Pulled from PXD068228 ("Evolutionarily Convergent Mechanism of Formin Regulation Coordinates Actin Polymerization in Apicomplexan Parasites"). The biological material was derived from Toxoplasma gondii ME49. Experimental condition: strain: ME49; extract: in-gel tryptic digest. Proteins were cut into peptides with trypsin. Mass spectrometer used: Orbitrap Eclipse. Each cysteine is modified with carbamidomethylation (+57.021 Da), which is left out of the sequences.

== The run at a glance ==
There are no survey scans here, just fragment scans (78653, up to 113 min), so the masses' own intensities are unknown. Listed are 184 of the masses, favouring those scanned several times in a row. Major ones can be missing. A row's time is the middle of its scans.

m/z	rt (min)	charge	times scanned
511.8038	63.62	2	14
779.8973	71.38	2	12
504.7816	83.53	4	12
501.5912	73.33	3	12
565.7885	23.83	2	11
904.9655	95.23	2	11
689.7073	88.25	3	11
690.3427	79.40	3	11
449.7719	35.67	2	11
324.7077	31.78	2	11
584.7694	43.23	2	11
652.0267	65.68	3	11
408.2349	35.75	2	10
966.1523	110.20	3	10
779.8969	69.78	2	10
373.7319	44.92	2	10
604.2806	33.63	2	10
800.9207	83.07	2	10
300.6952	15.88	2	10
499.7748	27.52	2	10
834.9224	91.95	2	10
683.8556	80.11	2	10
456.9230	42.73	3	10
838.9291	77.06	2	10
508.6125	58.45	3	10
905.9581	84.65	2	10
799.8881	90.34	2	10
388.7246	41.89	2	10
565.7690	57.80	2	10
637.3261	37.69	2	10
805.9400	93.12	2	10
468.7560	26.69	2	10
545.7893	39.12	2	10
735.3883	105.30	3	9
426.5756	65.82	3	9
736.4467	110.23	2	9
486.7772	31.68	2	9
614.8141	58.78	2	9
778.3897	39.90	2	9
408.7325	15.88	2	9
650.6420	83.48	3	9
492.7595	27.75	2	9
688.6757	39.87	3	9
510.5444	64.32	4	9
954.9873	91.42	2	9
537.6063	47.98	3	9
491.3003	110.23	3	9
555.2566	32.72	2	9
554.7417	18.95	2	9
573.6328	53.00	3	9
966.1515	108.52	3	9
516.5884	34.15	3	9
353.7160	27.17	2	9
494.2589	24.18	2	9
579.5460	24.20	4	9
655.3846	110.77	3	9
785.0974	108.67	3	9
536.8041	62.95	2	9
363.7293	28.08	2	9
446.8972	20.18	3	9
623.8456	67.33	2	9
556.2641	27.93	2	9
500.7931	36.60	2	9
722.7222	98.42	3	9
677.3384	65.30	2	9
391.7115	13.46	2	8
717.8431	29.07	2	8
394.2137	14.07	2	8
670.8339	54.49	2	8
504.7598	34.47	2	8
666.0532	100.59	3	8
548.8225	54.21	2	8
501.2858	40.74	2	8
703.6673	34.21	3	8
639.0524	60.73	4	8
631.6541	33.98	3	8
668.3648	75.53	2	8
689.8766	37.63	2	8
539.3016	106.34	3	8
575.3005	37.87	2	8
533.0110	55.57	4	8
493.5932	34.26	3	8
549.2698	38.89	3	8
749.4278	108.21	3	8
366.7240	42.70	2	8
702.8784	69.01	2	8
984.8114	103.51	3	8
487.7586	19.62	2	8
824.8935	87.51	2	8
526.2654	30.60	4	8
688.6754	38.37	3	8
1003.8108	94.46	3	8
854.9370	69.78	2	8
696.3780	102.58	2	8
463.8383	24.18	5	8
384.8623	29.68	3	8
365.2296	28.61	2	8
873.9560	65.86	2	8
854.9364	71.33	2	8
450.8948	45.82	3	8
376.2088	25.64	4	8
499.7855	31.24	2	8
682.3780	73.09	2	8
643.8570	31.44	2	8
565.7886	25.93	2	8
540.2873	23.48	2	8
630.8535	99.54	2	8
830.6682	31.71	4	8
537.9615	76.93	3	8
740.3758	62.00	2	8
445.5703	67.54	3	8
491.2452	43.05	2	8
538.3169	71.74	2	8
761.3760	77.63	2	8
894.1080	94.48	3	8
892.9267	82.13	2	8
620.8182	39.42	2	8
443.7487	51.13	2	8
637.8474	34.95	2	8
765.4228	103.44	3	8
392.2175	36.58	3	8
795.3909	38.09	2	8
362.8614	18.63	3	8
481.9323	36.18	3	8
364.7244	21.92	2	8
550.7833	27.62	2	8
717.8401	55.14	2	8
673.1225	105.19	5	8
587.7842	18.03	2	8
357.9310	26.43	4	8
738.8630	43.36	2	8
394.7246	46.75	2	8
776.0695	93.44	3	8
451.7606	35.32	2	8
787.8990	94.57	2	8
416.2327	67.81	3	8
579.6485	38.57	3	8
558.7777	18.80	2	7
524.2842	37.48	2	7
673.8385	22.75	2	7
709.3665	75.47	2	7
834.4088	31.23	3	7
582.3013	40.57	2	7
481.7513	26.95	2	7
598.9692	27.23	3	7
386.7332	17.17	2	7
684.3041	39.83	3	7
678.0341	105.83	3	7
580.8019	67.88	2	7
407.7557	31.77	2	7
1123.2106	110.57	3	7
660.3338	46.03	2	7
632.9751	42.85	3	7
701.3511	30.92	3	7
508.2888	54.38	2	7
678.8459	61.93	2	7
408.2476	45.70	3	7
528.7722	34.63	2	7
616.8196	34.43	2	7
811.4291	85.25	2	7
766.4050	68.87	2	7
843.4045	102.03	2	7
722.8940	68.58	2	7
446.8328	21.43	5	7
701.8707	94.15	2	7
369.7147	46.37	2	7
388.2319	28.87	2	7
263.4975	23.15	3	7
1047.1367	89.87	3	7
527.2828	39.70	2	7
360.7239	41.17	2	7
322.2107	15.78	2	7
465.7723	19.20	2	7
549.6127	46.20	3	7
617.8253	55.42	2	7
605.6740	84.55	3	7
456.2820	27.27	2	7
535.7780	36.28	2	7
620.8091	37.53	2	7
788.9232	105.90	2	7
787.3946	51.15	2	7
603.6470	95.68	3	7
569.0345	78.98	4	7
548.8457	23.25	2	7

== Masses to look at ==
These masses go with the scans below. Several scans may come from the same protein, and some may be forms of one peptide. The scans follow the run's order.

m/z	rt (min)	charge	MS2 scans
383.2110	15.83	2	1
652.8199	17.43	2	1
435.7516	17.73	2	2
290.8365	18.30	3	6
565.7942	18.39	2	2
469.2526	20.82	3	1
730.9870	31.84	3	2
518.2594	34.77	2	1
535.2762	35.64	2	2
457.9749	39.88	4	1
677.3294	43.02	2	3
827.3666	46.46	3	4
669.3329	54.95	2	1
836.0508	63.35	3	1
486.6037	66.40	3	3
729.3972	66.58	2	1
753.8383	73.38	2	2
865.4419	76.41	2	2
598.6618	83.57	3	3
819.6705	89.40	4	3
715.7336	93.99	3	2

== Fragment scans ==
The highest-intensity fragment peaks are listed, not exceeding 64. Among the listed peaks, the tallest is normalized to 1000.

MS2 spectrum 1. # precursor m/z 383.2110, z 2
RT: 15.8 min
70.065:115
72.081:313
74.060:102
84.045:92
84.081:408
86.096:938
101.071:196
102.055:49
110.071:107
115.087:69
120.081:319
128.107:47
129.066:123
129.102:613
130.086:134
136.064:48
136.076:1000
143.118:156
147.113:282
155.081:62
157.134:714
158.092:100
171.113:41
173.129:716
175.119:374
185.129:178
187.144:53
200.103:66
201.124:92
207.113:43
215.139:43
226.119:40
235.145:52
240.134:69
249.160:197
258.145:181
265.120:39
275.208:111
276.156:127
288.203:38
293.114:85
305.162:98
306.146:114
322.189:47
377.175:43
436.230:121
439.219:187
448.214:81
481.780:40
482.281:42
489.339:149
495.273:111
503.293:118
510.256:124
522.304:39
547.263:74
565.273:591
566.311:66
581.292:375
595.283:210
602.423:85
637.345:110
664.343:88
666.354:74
Fragment ions:
147.113,y1 +K
276.156,y2 +E
439.219,y3 +Y
510.256,y4 +A
581.292,y5 +A
185.129,b2 +AL
129.102,y1-H2O
130.086,y1-NH3
258.145,y2-H2O
157.134,a2
306.146,int(AAY)
84.045,Imm-E-H2O
84.081,Imm-K-NH3
86.096,Imm-L/I
102.055,Imm-E
136.076,Imm-Y
Suggested sequence: ALAAYEK
ID confidence: 99%

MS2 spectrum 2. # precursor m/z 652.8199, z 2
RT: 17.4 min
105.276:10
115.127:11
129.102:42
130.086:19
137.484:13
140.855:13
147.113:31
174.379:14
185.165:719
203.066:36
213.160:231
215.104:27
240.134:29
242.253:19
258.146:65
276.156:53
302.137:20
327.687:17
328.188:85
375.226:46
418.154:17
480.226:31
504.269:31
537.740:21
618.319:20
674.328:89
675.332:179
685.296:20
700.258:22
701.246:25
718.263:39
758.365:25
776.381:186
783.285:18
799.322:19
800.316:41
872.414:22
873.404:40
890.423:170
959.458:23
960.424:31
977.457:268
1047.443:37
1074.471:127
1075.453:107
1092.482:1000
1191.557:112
Fragment ions:
147.113,y1 +K
276.156,y2 +E
375.226,y3 +V
504.269,y4 +E
675.332,y6 +GN
776.381,y7 +T
890.423,y8 +N
977.457,y9 +S
1092.482,y10 +D
1191.557,y11 +V
213.160,b2 +LV
328.188,b3 +D
129.102,y1-H2O
130.086,y1-NH3
258.146,y2-H2O
758.365,y7-H2O
872.414,y8-H2O
873.404,y8-NH3
960.424,y9-NH3
480.226,y9-H2O(2+)
1074.471,y10-H2O
1075.453,y10-NH3
537.740,y10-H2O(2+)
185.165,a2
203.066,int(DS)
215.104,int(VD)
302.137,int(VDS)
Suggested sequence: LVDSNTGNEVEK
ID confidence: 99%

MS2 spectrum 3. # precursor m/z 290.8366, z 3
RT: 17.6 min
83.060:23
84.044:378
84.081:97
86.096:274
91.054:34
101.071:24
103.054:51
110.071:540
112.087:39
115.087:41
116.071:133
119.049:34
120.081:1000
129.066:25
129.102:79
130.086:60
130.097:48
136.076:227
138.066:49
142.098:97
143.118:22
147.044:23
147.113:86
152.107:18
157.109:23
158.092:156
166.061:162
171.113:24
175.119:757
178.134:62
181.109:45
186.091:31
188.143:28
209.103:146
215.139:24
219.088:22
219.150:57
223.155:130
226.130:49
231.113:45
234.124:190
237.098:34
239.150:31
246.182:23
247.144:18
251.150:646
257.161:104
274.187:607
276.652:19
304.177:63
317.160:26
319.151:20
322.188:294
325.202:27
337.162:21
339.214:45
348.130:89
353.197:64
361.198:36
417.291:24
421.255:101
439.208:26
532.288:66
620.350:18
Fragment ions:
175.119,y1 +R
274.187,y2 +V
421.255,y3 +F
620.350,y5 +AQ
251.150,b2 +LH
322.188,b3 +A
157.109,y1-H2O
158.092,y1-NH3
257.161,y2-NH3
532.288,y4-NH3
304.177,b3-H2O
223.155,a2
181.109,int(HA-CO)
209.103,int(HA)
219.150,int(FV-CO)
247.144,int(FV)
337.162,int(HAQ)
84.044,Imm-Q-NH3
86.096,Imm-L/I
101.071,Imm-Q
110.071,Imm-H
112.087,Imm-R-NH3
120.081,Imm-F
Suggested sequence: LHAQFVR
ID confidence: 99%

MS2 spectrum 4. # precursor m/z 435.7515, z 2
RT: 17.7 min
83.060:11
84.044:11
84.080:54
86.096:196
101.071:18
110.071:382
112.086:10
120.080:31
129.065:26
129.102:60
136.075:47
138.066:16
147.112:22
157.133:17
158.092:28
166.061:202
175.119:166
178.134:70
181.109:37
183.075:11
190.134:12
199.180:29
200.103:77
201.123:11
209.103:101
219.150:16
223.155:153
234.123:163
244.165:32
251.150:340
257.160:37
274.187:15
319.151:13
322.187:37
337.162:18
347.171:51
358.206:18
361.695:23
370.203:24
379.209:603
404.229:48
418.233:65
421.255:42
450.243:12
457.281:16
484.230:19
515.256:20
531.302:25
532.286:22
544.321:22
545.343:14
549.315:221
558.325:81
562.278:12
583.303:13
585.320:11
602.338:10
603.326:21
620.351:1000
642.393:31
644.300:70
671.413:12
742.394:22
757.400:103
The same neutral mass as scan 3, in a different charge state and at about the same time. Shared peaks include scan 3's b2, b3, y1, y2, y3 and y5.
Fragment ions:
175.119,y1 +R
274.187,y2 +V
421.255,y3 +F
549.315,y4 +Q
620.351,y5 +A
379.209,y6(2+) +H
251.150,b2 +LH
322.187,b3 +A
450.243,b4 +Q
158.092,y1-NH3
257.160,y2-NH3
404.229,y3-NH3
531.302,y4-H2O
532.286,y4-NH3
603.326,y5-NH3
223.155,a2
181.109,int(HA-CO)
200.103,int(AQ)
209.103,int(HA)
337.162,int(HAQ)
347.171,int(AQF)
484.230,int(HAQF)
84.044,Imm-Q-NH3
86.096,Imm-L/I
101.071,Imm-Q
110.071,Imm-H
112.086,Imm-R-NH3
120.080,Imm-F
Suggested sequence: LHAQFVR
ID confidence: 99%

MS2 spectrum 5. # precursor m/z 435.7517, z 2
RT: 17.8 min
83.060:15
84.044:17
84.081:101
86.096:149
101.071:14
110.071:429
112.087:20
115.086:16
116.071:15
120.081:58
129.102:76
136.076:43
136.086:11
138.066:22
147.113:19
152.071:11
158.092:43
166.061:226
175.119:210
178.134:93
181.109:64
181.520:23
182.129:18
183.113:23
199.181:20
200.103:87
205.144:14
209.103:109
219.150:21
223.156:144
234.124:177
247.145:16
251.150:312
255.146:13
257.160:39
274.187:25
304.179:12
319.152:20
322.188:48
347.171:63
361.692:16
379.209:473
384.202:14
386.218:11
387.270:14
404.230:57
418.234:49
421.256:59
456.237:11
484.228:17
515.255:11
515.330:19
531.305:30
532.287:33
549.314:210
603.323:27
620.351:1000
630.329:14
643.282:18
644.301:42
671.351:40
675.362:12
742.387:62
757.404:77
The same precursor as scan 4 and at about the same time. The peaks in common include that scan's b2, b3, y1, y2, y3, y4, y5 and y6(2+).
Fragment ions:
175.119,y1 +R
274.187,y2 +V
421.256,y3 +F
549.314,y4 +Q
620.351,y5 +A
757.404,y6 +H
379.209,y6(2+)
251.150,b2 +LH
322.188,b3 +A
158.092,y1-NH3
257.160,y2-NH3
404.230,y3-NH3
531.305,y4-H2O
532.287,y4-NH3
603.323,y5-NH3
304.179,b3-H2O
223.156,a2
181.109,int(HA-CO)
200.103,int(AQ)
209.103,int(HA)
219.150,int(FV-CO)
247.145,int(FV)
347.171,int(AQF)
484.228,int(HAQF)
84.044,Imm-Q-NH3
86.096,Imm-L/I
101.071,Imm-Q
110.071,Imm-H
112.087,Imm-R-NH3
120.081,Imm-F
Suggested sequence: LHAQFVR
ID confidence: 99%

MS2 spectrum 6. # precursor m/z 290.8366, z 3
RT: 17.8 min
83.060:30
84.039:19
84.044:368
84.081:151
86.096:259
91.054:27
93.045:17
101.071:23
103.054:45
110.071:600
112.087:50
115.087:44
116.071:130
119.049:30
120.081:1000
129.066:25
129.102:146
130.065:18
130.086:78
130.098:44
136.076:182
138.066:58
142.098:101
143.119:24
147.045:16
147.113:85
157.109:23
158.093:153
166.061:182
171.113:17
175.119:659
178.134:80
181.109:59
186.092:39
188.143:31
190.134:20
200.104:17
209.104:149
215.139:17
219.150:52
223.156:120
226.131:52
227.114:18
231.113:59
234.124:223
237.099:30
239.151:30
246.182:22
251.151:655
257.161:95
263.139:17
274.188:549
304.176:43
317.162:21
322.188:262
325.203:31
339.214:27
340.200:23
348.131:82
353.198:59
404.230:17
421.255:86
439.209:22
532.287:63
The same precursor as scan 3 and at about the same time. Recurring here: scan 3's b2, b3, y1, y2 and y3.
Fragment ions:
175.119,y1 +R
274.188,y2 +V
421.255,y3 +F
251.151,b2 +LH
322.188,b3 +A
157.109,y1-H2O
158.093,y1-NH3
257.161,y2-NH3
404.230,y3-NH3
532.287,y4-NH3
304.176,b3-H2O
223.156,a2
181.109,int(HA-CO)
200.104,int(AQ)
209.104,int(HA)
84.044,Imm-Q-NH3
86.096,Imm-L/I
101.071,Imm-Q
110.071,Imm-H
112.087,Imm-R-NH3
120.081,Imm-F
Suggested sequence: LHAQFVR
ID confidence: 98%

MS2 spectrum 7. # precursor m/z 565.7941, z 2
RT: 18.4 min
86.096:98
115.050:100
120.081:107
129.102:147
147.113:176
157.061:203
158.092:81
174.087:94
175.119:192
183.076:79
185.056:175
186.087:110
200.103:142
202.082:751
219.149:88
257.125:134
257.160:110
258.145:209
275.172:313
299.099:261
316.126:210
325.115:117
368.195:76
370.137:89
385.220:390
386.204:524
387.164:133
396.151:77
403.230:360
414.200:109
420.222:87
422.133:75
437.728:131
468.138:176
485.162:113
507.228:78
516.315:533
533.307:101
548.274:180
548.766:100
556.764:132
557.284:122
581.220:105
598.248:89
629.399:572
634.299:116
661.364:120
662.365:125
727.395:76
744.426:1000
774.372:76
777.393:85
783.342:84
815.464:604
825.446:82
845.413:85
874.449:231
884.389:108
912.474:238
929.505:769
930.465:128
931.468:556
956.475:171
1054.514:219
Fragment ions:
147.113,y1 +K
275.172,y2 +Q
403.230,y3 +Q
516.315,y4 +I
629.399,y5 +L
744.426,y6 +D
815.464,y7 +A
929.505,y8 +N
202.082,b2 +SN
316.126,b3 +N
387.164,b4 +A
129.102,y1-H2O
257.160,y2-H2O
258.145,y2-NH3
385.220,y3-H2O
386.204,y3-NH3
727.395,y6-NH3
912.474,y8-NH3
185.056,b2-NH3
299.099,b3-NH3
370.137,b4-NH3
485.162,b5-NH3
598.248,b6-NH3
174.087,a2
557.284,p-NH3(2+)
158.092,int(NA-CO)
186.087,int(NA)
257.125,int(QQ)
414.200,int(NADL)
86.096,Imm-L/I
Suggested sequence: SNNADLIQQK
ID confidence: 99%

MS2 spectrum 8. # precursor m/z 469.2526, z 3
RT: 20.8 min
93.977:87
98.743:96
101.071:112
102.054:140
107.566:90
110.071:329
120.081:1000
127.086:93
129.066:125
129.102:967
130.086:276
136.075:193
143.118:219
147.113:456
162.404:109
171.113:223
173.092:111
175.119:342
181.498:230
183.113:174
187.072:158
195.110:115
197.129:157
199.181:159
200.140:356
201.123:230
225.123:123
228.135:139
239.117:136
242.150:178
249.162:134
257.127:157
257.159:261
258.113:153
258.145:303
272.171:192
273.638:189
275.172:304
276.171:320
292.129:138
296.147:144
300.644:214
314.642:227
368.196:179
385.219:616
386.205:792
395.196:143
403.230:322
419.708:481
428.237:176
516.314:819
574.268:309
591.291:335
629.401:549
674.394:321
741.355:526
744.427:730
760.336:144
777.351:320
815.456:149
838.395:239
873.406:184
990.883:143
Compared with scan 7, the neutral mass is about 275.16 Da heavier. Shared peaks include scan 7's y1, y2, y3, y4, y5, y6 and y7. Moved by the same mass: that scan's b3 to 591.291 (b5 here).
Fragment ions:
147.113,y1 +K
275.172,y2 +Q
403.230,y3 +Q
516.314,y4 +I
629.401,y5 +L
744.427,y6 +D
815.456,y7 +A
276.171,b2 +FK
591.291,b5 +SNN
296.147,b5(2+)
777.351,b7 +AD
129.102,y1-H2O
130.086,y1-NH3
257.159,y2-H2O
258.145,y2-NH3
385.219,y3-H2O
386.205,y3-NH3
574.268,b5-NH3
760.336,b7-NH3
873.406,b8-NH3
187.072,int(AD)
242.150,int(IQ)
257.127,int(QQ)
101.071,Imm-Q
120.081,Imm-F
Suggested sequence: FKSNNADLIQQK
ID confidence: 99%

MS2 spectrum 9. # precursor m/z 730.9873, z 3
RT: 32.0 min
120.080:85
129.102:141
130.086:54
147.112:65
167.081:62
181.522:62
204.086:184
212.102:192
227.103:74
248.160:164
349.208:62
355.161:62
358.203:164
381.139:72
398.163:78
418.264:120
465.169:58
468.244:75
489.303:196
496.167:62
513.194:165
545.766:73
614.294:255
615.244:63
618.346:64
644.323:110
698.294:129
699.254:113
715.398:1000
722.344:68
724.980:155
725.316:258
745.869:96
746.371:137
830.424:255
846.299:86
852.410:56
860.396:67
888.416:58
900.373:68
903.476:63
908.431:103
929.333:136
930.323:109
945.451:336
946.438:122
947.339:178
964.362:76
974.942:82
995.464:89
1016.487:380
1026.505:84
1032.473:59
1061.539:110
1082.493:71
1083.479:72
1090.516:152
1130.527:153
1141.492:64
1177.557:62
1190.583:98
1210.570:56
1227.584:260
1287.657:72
Fragment ions:
147.112,y1 +K
248.160,y2 +T
418.264,y4 +GL
489.303,y5 +A
618.346,y6 +E
715.398,y7 +P
358.203,y7(2+)
830.424,y8 +D
945.451,y9 +D
1016.487,y10 +A
1130.527,y11 +N
1227.584,y12 +P
614.294,y12(2+)
964.362,b8
129.102,y1-H2O
130.086,y1-NH3
699.254,b6-NH3
846.299,b7-NH3
900.373,b8-CH4SO
947.339,b8-NH3
615.244,b11-NH3(2+)
724.980,p-H2O(3+)
725.316,p-NH3(3+)
212.102,int(PN)
227.103,int(PE)
355.161,int(PEAG)
398.163,int(PNAD)
468.244,int(PEAGL)
513.194,int(PNADD)
Suggested sequence: QDDNKDM[Oxidation]TPNADDPEAGLTK
ID confidence: 99%

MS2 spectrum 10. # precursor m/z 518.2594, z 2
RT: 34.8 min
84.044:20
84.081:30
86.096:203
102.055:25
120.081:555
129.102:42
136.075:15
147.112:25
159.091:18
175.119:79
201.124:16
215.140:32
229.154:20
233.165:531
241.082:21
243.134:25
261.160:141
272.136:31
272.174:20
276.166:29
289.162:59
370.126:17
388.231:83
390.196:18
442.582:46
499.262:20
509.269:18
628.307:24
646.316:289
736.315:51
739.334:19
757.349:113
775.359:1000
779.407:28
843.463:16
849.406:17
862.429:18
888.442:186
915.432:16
Fragment ions:
175.119,y1 +R
289.162,y2 +N
388.231,y3 +V
646.316,y5 +EE
775.359,y6 +E
888.442,y7 +L
261.160,b2 +FL
272.136,y2-NH3
499.262,y4-H2O
628.307,y5-H2O
757.349,y6-H2O
233.165,a2
215.140,int(LE-CO)
243.134,int(LE)
84.044,Imm-E-H2O
86.096,Imm-L/I
102.055,Imm-E
120.081,Imm-F
Suggested sequence: FLEEEVNR
ID confidence: 99%

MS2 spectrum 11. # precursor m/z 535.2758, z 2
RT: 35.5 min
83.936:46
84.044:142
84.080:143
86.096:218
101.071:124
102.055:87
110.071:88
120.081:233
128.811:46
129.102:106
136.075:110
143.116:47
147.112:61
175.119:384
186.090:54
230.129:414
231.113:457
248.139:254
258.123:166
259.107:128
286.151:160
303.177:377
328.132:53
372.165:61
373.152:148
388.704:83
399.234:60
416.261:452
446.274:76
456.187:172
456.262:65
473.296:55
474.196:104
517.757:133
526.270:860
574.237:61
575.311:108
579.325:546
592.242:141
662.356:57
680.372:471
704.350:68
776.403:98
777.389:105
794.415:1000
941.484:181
Fragment ions:
175.119,y1 +R
303.177,y2 +Q
416.261,y3 +I
579.325,y4 +Y
680.372,y5 +T
794.415,y6 +N
941.484,y7 +F
286.151,y2-NH3
399.234,y3-NH3
662.356,y5-H2O
776.403,y6-H2O
777.389,y6-NH3
388.704,y6-H2O(2+)
258.123,b2-H2O
259.107,b2-NH3
372.165,b3-H2O
373.152,b3-NH3
474.196,b4-NH3
101.071,a1
248.139,a2
526.270,p-H2O(2+)
84.044,Imm-Q-NH3
86.096,Imm-L/I
120.081,Imm-F
136.075,Imm-Y
Suggested sequence: QFNTYIQR
ID confidence: 99%

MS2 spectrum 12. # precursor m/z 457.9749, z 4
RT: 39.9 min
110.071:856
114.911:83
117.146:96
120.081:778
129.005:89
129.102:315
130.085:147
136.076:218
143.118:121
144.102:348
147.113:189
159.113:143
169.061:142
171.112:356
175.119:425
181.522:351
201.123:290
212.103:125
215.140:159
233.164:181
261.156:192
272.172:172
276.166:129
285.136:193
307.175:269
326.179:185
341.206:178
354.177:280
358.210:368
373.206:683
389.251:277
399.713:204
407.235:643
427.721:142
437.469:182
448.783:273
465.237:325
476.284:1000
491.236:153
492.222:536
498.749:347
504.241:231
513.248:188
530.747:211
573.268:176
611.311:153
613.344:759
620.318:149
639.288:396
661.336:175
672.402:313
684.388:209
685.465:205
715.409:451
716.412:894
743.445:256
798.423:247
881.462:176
Fragment ions:
175.119,y1 +R
276.166,y2 +T
389.251,y3 +L
476.284,y4 +S
613.344,y5 +H
307.175,y5(2+)
798.423,y7 +NA
399.713,y7(2+)
530.747,y9(2+) +DM[Oxidation]
881.462,y8-CH4SO
498.749,y9-CH4SO(2+)
169.061,b2-NH3
354.177,b4-H2O
491.236,b5-H2O
492.222,b5-NH3
639.288,b6-NH3
513.248,int(HFLD)
110.071,Imm-H
120.081,Imm-F
Suggested sequence: QGSVHFLDM[Oxidation]NAHSLTR
ID confidence: 99%

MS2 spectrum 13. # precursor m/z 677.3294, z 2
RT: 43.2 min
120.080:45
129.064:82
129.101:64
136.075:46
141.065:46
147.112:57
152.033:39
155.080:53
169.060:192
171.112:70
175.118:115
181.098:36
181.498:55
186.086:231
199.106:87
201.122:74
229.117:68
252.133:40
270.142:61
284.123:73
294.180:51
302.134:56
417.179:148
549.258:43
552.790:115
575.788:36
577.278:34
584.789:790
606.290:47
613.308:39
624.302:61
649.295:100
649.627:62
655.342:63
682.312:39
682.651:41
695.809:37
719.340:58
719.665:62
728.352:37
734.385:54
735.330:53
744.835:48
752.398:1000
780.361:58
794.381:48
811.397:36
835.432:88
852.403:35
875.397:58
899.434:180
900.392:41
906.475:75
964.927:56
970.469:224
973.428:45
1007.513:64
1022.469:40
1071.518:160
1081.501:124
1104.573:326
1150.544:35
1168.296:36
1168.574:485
Fragment ions:
147.112,y1 +K
294.180,y2 +F
655.342,y5 +PTY
752.398,y6 +P
899.434,y7 +M[Oxidation]
970.469,y8 +A
1071.518,y9 +T
1168.574,y10 +P
584.789,y10(2+)
186.086,b2 +GQ
129.101,y1-H2O
734.385,y6-H2O
835.432,y7-CH4SO
906.475,y8-CH4SO
1007.513,y9-CH4SO
1104.573,y10-CH4SO
1150.544,y10-H2O
552.790,y10-CH4SO(2+)
575.788,y10-H2O(2+)
169.060,b2-NH3
171.112,int(PT-CO)
181.098,int(PT-H2O)
199.106,int(PT)
252.133,int(PTA-H2O)
270.142,int(PTA)
417.179,int(PTAM[Oxidation])
606.290,int(PPTYF)
120.080,Imm-F
136.075,Imm-Y
Suggested sequence: GQPTAM[Oxidation]PPTYFK
ID confidence: 99%

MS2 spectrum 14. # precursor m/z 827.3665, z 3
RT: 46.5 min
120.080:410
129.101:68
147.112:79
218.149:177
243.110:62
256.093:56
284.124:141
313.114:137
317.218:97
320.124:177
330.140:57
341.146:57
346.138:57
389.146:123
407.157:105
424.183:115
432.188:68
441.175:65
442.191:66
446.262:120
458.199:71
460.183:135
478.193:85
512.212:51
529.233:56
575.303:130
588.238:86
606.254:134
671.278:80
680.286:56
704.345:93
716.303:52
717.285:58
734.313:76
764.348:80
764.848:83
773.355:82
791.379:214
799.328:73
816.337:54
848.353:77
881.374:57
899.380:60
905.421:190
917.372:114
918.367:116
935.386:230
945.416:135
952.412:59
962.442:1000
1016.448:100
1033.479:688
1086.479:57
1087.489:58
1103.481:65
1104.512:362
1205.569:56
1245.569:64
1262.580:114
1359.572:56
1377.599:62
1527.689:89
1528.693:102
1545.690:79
Fragment ions:
147.112,y1 +K
218.149,y2 +A
317.218,y3 +V
446.262,y4 +E
575.303,y5 +E
704.345,y6 +E
791.379,y7 +S
905.421,y8 +N
962.442,y9 +G
1033.479,y10 +A
1104.512,y11 +A
1205.569,y12 +T
1262.580,y13 +G
1377.599,y14 +D
1545.690,y16 +PA
773.355,y16(2+)
320.124,b3 +DGF
407.157,b4 +S
478.193,b5 +A
606.254,b7 +GA
734.313,b8 +Q
848.353,b9 +N
935.386,b10 +S
1103.481,b12 +PA
129.101,y1-H2O
945.416,y9-NH3
1016.448,y10-NH3
1087.489,y11-NH3
1245.569,y13-NH3
1527.689,y16-H2O
764.348,y16-H2O(2+)
764.848,y16-NH3(2+)
389.146,b4-H2O
460.183,b5-H2O
588.238,b7-H2O
716.303,b8-H2O
717.285,b8-NH3
917.372,b10-H2O
918.367,b10-NH3
243.110,int(QN)
284.124,int(PAD)
330.140,int(QNS)
341.146,int(PADG)
442.191,int(PADGT)
120.080,Imm-F
1528.693,y16-H2O isotope
Suggested sequence: DGFSAGAQNSPADGTAAGNSEEEVAK
ID confidence: 99%

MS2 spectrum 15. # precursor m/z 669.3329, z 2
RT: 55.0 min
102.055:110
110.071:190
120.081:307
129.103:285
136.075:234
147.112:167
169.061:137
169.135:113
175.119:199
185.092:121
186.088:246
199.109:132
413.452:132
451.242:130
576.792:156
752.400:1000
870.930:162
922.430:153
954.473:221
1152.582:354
Relative to scan 13, the neutral mass is about 15.99 Da lighter. The peaks in common include scan 13's b2, y1 and y6. Moved by the same mass, divided by the ion's charge: that scan's y8 to 954.473, y10 to 1152.582, y10(2+) to 576.792.
Fragment ions:
147.112,y1 +K
752.400,y6
954.473,y8 +AM
1152.582,y10 +PT
576.792,y10(2+)
186.088,b2 +GQ
129.103,y1-H2O
169.061,b2-NH3
199.109,int(PT)
120.081,Imm-F
136.075,Imm-Y
Suggested sequence: GQPTAMPPTYFK
ID confidence: 90%

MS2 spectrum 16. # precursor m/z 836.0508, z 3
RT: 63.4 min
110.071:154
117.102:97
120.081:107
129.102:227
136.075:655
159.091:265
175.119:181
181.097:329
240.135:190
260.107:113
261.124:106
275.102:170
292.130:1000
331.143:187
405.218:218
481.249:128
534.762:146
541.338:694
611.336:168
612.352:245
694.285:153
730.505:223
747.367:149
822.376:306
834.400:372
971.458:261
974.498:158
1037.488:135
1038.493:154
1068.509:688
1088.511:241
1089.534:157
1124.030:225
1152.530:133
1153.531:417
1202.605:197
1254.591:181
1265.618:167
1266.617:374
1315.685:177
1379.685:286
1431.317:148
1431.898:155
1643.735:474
Fragment ions:
175.119,y1 +R
747.367,y7
834.400,y8 +S
971.458,y9 +H
1068.509,y10 +P
534.762,y10(2+)
1254.591,y11 +W
1643.735,y14 +PYE
822.376,y14(2+)
1088.511,y19(2+)
1124.030,y20(2+) +A
260.107,b2 +VC
331.143,b3 +A
261.124,int(PY)
110.071,Imm-H
120.081,Imm-F
136.075,Imm-Y
159.091,Imm-W
Suggested sequence: VCAAFDAKPYEWPHSAEEAATR
ID confidence: 90%

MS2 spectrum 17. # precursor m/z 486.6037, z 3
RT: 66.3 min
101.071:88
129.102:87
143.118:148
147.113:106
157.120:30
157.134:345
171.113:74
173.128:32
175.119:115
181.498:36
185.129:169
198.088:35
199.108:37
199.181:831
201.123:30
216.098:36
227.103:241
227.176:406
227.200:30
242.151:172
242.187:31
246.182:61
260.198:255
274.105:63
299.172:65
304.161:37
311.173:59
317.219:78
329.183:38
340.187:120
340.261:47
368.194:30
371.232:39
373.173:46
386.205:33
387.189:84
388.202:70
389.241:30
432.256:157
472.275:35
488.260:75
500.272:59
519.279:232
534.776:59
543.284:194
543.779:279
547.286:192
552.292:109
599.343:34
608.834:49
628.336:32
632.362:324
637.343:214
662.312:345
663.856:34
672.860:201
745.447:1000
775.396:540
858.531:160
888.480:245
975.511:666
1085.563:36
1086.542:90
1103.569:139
Fragment ions:
175.119,y1 +R
304.161,y2 +E
432.256,y3 +K
547.286,y4 +D
662.312,y5 +D
775.396,y6 +L
388.202,y6(2+)
888.480,y7 +L
975.511,y8 +S
488.260,y8(2+)
1103.569,y9 +Q
552.292,y9(2+)
608.834,y10(2+) +L
637.343,y11(2+) +G
672.860,y12(2+) +A
185.129,b2 +LA
242.151,b3 +G
1085.563,y9-H2O
1086.542,y9-NH3
543.284,y9-H2O(2+)
543.779,y9-NH3(2+)
628.336,y11-H2O(2+)
663.856,y12-H2O(2+)
157.134,a2
143.118,int(GL-CO)
171.113,int(GL)
173.128,int(SL-CO)
198.088,int(QS-H2O)
201.123,int(SL)
216.098,int(QS)
299.172,int(GLQ)
311.173,int(LQS-H2O)
329.183,int(LQS)
373.173,int(DKE)
386.205,int(GLQS)
101.071,Imm-Q
Suggested sequence: LAGLQSLLDDKER
ID confidence: 99%
Probably co-isolated: IILLSDAVK [z=2] - y1 147.113, b2 227.176, y2 246.182, y3 317.219, b3 340.261, y5 519.279, y6 632.362, y7 745.447, y8 858.531

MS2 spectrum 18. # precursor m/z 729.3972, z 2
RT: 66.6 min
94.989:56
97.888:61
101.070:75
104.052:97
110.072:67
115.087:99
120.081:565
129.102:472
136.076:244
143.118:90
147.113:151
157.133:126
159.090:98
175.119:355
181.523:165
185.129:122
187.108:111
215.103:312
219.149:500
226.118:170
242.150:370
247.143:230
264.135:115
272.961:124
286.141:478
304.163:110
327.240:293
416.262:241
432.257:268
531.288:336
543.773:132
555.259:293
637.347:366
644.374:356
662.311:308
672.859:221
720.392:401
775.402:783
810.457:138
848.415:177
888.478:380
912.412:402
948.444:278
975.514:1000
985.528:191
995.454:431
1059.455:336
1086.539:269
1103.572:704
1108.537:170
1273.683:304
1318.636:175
The same neutral mass as scan 17, in a different charge state and at about the same time. The peaks in common include scan 17's y3, y5, y6, y7, y8, y9, y11(2+) and y12(2+).
Fragment ions:
175.119,y1 +R
304.163,y2 +E
432.257,y3 +K
662.311,y5 +DD
775.402,y6 +L
888.478,y7 +L
975.514,y8 +S
1103.572,y9 +Q
1273.683,y11 +GL
637.347,y11(2+)
672.859,y12(2+) +A
185.129,b2 +LA
242.150,b3 +G
1086.539,y9-NH3
543.773,y9-NH3(2+)
157.133,a2
720.392,p-H2O(2+)
101.070,Imm-Q
Suggested sequence: LAGLQSLLDDKER
ID confidence: 90%

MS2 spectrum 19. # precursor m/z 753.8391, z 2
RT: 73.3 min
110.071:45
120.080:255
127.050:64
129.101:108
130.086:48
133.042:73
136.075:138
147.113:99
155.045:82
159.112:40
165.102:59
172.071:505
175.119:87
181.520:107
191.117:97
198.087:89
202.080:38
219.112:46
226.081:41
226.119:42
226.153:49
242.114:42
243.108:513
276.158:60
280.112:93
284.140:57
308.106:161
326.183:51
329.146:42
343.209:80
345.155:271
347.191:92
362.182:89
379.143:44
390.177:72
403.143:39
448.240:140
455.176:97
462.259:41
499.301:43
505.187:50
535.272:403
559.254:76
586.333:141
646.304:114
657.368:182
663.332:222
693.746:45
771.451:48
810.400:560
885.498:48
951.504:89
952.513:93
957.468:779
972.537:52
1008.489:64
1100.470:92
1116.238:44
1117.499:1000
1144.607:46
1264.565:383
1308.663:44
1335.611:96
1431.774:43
Fragment ions:
147.113,y1 +K
276.158,y2 +E
347.191,y3 +A
448.240,y4 +T
535.272,y5 +S
663.332,y6 +Q
810.400,y7 +F
957.468,y8 +F
1117.499,y9 +C
559.254,y9(2+)
1264.565,y10 +F
1335.611,y11 +A
172.071,b2 +GN
243.108,b3 +A
390.177,b4 +F
129.101,y1-H2O
130.086,y1-NH3
646.304,y6-NH3
1100.470,y9-NH3
155.045,b2-NH3
226.081,b3-NH3
362.182,a4
191.117,int(AF-CO)
219.112,int(AF)
280.112,int(FC-CO)
308.106,int(FC)
379.143,int(AFC)
455.176,int(FCF)
120.080,Imm-F
133.042,Imm-C(cam)
Suggested sequence: GNAFCFFQSTAEK
ID confidence: 99%

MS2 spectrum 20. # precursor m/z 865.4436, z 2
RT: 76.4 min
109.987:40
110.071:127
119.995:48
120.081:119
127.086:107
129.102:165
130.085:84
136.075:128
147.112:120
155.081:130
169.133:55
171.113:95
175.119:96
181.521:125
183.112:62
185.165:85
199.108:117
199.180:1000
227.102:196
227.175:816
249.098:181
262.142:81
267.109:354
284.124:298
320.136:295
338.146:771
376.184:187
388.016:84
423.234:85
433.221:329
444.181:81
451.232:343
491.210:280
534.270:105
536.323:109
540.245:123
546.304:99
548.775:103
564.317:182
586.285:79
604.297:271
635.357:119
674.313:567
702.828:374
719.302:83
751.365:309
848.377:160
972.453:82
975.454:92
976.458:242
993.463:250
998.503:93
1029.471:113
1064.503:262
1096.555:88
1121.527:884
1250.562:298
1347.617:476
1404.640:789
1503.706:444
Fragment ions:
147.112,y1 +K
262.142,y2 +D
376.184,y3 +N
491.210,y4 +D
604.297,y5 +L
751.365,y6 +F
993.463,y8 +QN
1064.503,y9 +A
1121.527,y10 +G
1250.562,y11 +E
1347.617,y12 +P
674.313,y12(2+)
1404.640,y13 +G
702.828,y13(2+)
1503.706,y14 +V
227.175,b2 +II
129.102,y1-H2O
130.085,y1-NH3
586.285,y5-H2O
848.377,y7-NH3
975.454,y8-H2O
199.180,a2
127.086,int(GP-CO)
155.081,int(GP)
199.108,int(PE-CO)
227.102,int(PE)
284.124,int(GPE)
120.081,Imm-F
Suggested sequence: IIVGPEGAQNFLDNDK
ID confidence: 99%

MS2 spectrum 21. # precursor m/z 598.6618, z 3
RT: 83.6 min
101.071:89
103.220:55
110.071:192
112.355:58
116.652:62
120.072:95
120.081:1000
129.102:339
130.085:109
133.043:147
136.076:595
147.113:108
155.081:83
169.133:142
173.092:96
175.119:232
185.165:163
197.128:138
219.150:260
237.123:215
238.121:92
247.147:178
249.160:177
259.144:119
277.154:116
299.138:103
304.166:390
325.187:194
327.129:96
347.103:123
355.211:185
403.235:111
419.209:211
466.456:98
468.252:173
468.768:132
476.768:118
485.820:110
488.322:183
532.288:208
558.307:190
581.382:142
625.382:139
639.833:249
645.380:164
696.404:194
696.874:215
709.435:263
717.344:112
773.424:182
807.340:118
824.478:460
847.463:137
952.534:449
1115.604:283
Fragment ions:
175.119,y1 +R
488.322,y4 +SLL
625.382,y5 +H
696.404,y6 +A
824.478,y8 +GA
952.534,y9 +Q
476.768,y9(2+)
1115.604,y10 +Y
558.307,y10(2+)
639.833,y11(2+) +Y
304.166,b3 +GVF
403.235,b4 +V
468.252,y9-NH3(2+)
129.102,a2
219.150,int(VF-CO)
247.147,int(VF)
249.160,int(IY-CO)
277.154,int(IY)
101.071,Imm-Q
110.071,Imm-H
120.081,Imm-F
136.076,Imm-Y
Suggested sequence: GVFVIYYQGAAHSLLR
ID confidence: 99%

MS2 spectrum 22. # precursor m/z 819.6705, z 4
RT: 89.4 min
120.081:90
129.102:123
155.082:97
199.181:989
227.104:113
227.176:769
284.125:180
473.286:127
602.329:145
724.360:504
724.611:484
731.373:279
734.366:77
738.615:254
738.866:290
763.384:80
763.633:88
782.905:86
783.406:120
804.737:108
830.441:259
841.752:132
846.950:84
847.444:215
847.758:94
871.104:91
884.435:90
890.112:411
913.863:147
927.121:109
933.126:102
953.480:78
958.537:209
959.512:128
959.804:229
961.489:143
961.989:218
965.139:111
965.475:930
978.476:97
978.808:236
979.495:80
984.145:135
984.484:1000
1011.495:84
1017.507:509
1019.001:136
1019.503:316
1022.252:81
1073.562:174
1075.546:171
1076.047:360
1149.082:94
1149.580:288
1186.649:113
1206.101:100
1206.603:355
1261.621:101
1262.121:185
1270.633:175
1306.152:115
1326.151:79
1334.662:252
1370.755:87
Fragment ions:
473.286,y4
602.329,y5 +E
731.373,y6 +E
830.441,y7 +V
958.537,y8 +K
1073.562,y9 +D
1186.649,y10 +L
782.905,y13(2+) +SYQ
846.950,y14(2+) +K
961.489,y16(2+) +ND
1019.001,y17(2+) +D
1075.546,y18(2+) +L
1149.082,y19(2+) +F
1206.101,y20(2+) +N
965.139,y25(3+)
984.145,y26(3+) +G
227.176,b2 +II
1261.621,y21-NH3(2+)
199.181,a2
284.125,int(GPE)
120.081,Imm-F
783.406,y13(2+) isotope
961.989,y16(2+) isotope
1019.503,y17(2+) isotope
1076.047,y18(2+) isotope
1262.121,y21-NH3(2+) isotope
Suggested sequence: IIVGPEGAQNFLDNDKSYQLDKVEEALNR
ID confidence: 99%

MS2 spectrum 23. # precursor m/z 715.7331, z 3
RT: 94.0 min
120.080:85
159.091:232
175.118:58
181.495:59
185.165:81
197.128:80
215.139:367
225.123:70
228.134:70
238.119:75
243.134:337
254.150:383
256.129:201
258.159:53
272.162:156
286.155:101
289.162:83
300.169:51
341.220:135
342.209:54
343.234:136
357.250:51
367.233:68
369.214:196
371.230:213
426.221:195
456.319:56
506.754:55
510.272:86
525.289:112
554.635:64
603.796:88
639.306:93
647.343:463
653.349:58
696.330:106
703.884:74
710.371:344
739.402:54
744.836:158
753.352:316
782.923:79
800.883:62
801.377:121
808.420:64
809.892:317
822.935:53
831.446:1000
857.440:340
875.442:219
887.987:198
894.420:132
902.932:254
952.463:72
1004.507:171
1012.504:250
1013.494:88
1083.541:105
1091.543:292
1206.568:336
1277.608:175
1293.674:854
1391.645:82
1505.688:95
Fragment ions:
175.118,y1 +R
875.442,y8
1012.504,y9 +H
506.754,y9(2+)
1083.541,y10 +A
1293.674,y12 +PL
647.343,y12(2+)
703.884,y13(2+) +L
739.402,y14(2+) +A
782.923,y15(2+) +S
831.446,y16(2+) +P
887.987,y17(2+) +L
272.162,b3 +GTL
371.230,b4 +V
857.440,y8-H2O
822.935,y16-NH3(2+)
254.150,b3-H2O
343.234,a4
197.128,int(TL-H2O)
215.139,int(TL)
238.119,int(PSA-H2O)
256.129,int(PSA)
369.214,int(LPSA)
Suggested sequence: GTLVLPSALPLAHGCLEALGR
ID confidence: 99%
Probably co-isolated: ELVWLNNADSFFGQVHNR [z=3] - b2 243.134, y2 289.162, y3 426.221, y4 525.289, y5 653.349, y6 710.371, y8 1004.507, y9 1091.543, y10 1206.568, y11 1277.608, y12 1391.645, y13 1505.688

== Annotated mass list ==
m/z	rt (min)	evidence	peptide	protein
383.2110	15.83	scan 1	ALAAYEK	V-type proton ATPase subunit a (A0A125YQ93)
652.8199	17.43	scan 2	LVDSNTGNEVEK	V-type proton ATPase subunit a (A0A125YQ93)
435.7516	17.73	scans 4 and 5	LHAQFVR	V-type proton ATPase subunit a (A0A125YQ93)
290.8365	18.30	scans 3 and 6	LHAQFVR	V-type proton ATPase subunit a (A0A125YQ93)
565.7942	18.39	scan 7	SNNADLIQQK	V-type proton ATPase subunit a (A0A125YQ93)
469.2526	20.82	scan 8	FKSNNADLIQQK	V-type proton ATPase subunit a (A0A125YQ93)
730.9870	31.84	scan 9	QDDNKDM[Oxidation]TPNADDPEAGLTK	V-type proton ATPase subunit a (A0A125YQ93)
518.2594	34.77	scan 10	FLEEEVNR	V-type proton ATPase subunit a (A0A125YQ93)
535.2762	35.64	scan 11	QFNTYIQR	V-type proton ATPase subunit a (A0A125YQ93)
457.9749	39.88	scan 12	QGSVHFLDM[Oxidation]NAHSLTR	V-type proton ATPase subunit a (A0A125YQ93)
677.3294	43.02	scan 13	GQPTAM[Oxidation]PPTYFK	V-type proton ATPase subunit a (A0A125YQ93)
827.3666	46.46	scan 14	DGFSAGAQNSPADGTAAGNSEEEVAK	V-type proton ATPase subunit a (A0A125YQ93)
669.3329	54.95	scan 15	GQPTAMPPTYFK	V-type proton ATPase subunit a (A0A125YQ93)
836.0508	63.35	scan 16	VCAAFDAKPYEWPHSAEEAATR	V-type proton ATPase subunit a (A0A125YQ93)
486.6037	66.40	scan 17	LAGLQSLLDDKER	V-type proton ATPase subunit a (A0A125YQ93)
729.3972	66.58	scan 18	LAGLQSLLDDKER	V-type proton ATPase subunit a (A0A125YQ93)
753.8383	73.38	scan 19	GNAFCFFQSTAEK	V-type proton ATPase subunit a (A0A125YQ93)
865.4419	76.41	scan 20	IIVGPEGAQNFLDNDK	V-type proton ATPase subunit a (A0A125YQ93)
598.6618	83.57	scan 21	GVFVIYYQGAAHSLLR	V-type proton ATPase subunit a (A0A125YQ93)
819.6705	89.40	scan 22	IIVGPEGAQNFLDNDKSYQLDKVEEALNR	V-type proton ATPase subunit a (A0A125YQ93)
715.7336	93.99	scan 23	GTLVLPSALPLAHGCLEALGR	V-type proton ATPase subunit a (A0A125YQ93)

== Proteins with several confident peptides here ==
- Scans 1, 2, 3, 4, 5, 6, 7, 8, 9, 10, 11, 12, 13, 14, 15, 16, 17, 18, 19, 20, 21, 22 and 23: 18 peptides of V-type proton ATPase subunit a (TGME49_232830, A0A125YQ93). These scans cover residues 12-56, 66-73, 81-128, 152-177, 182-201, 236-276, 282-323 and 411-422 of its 909 residues.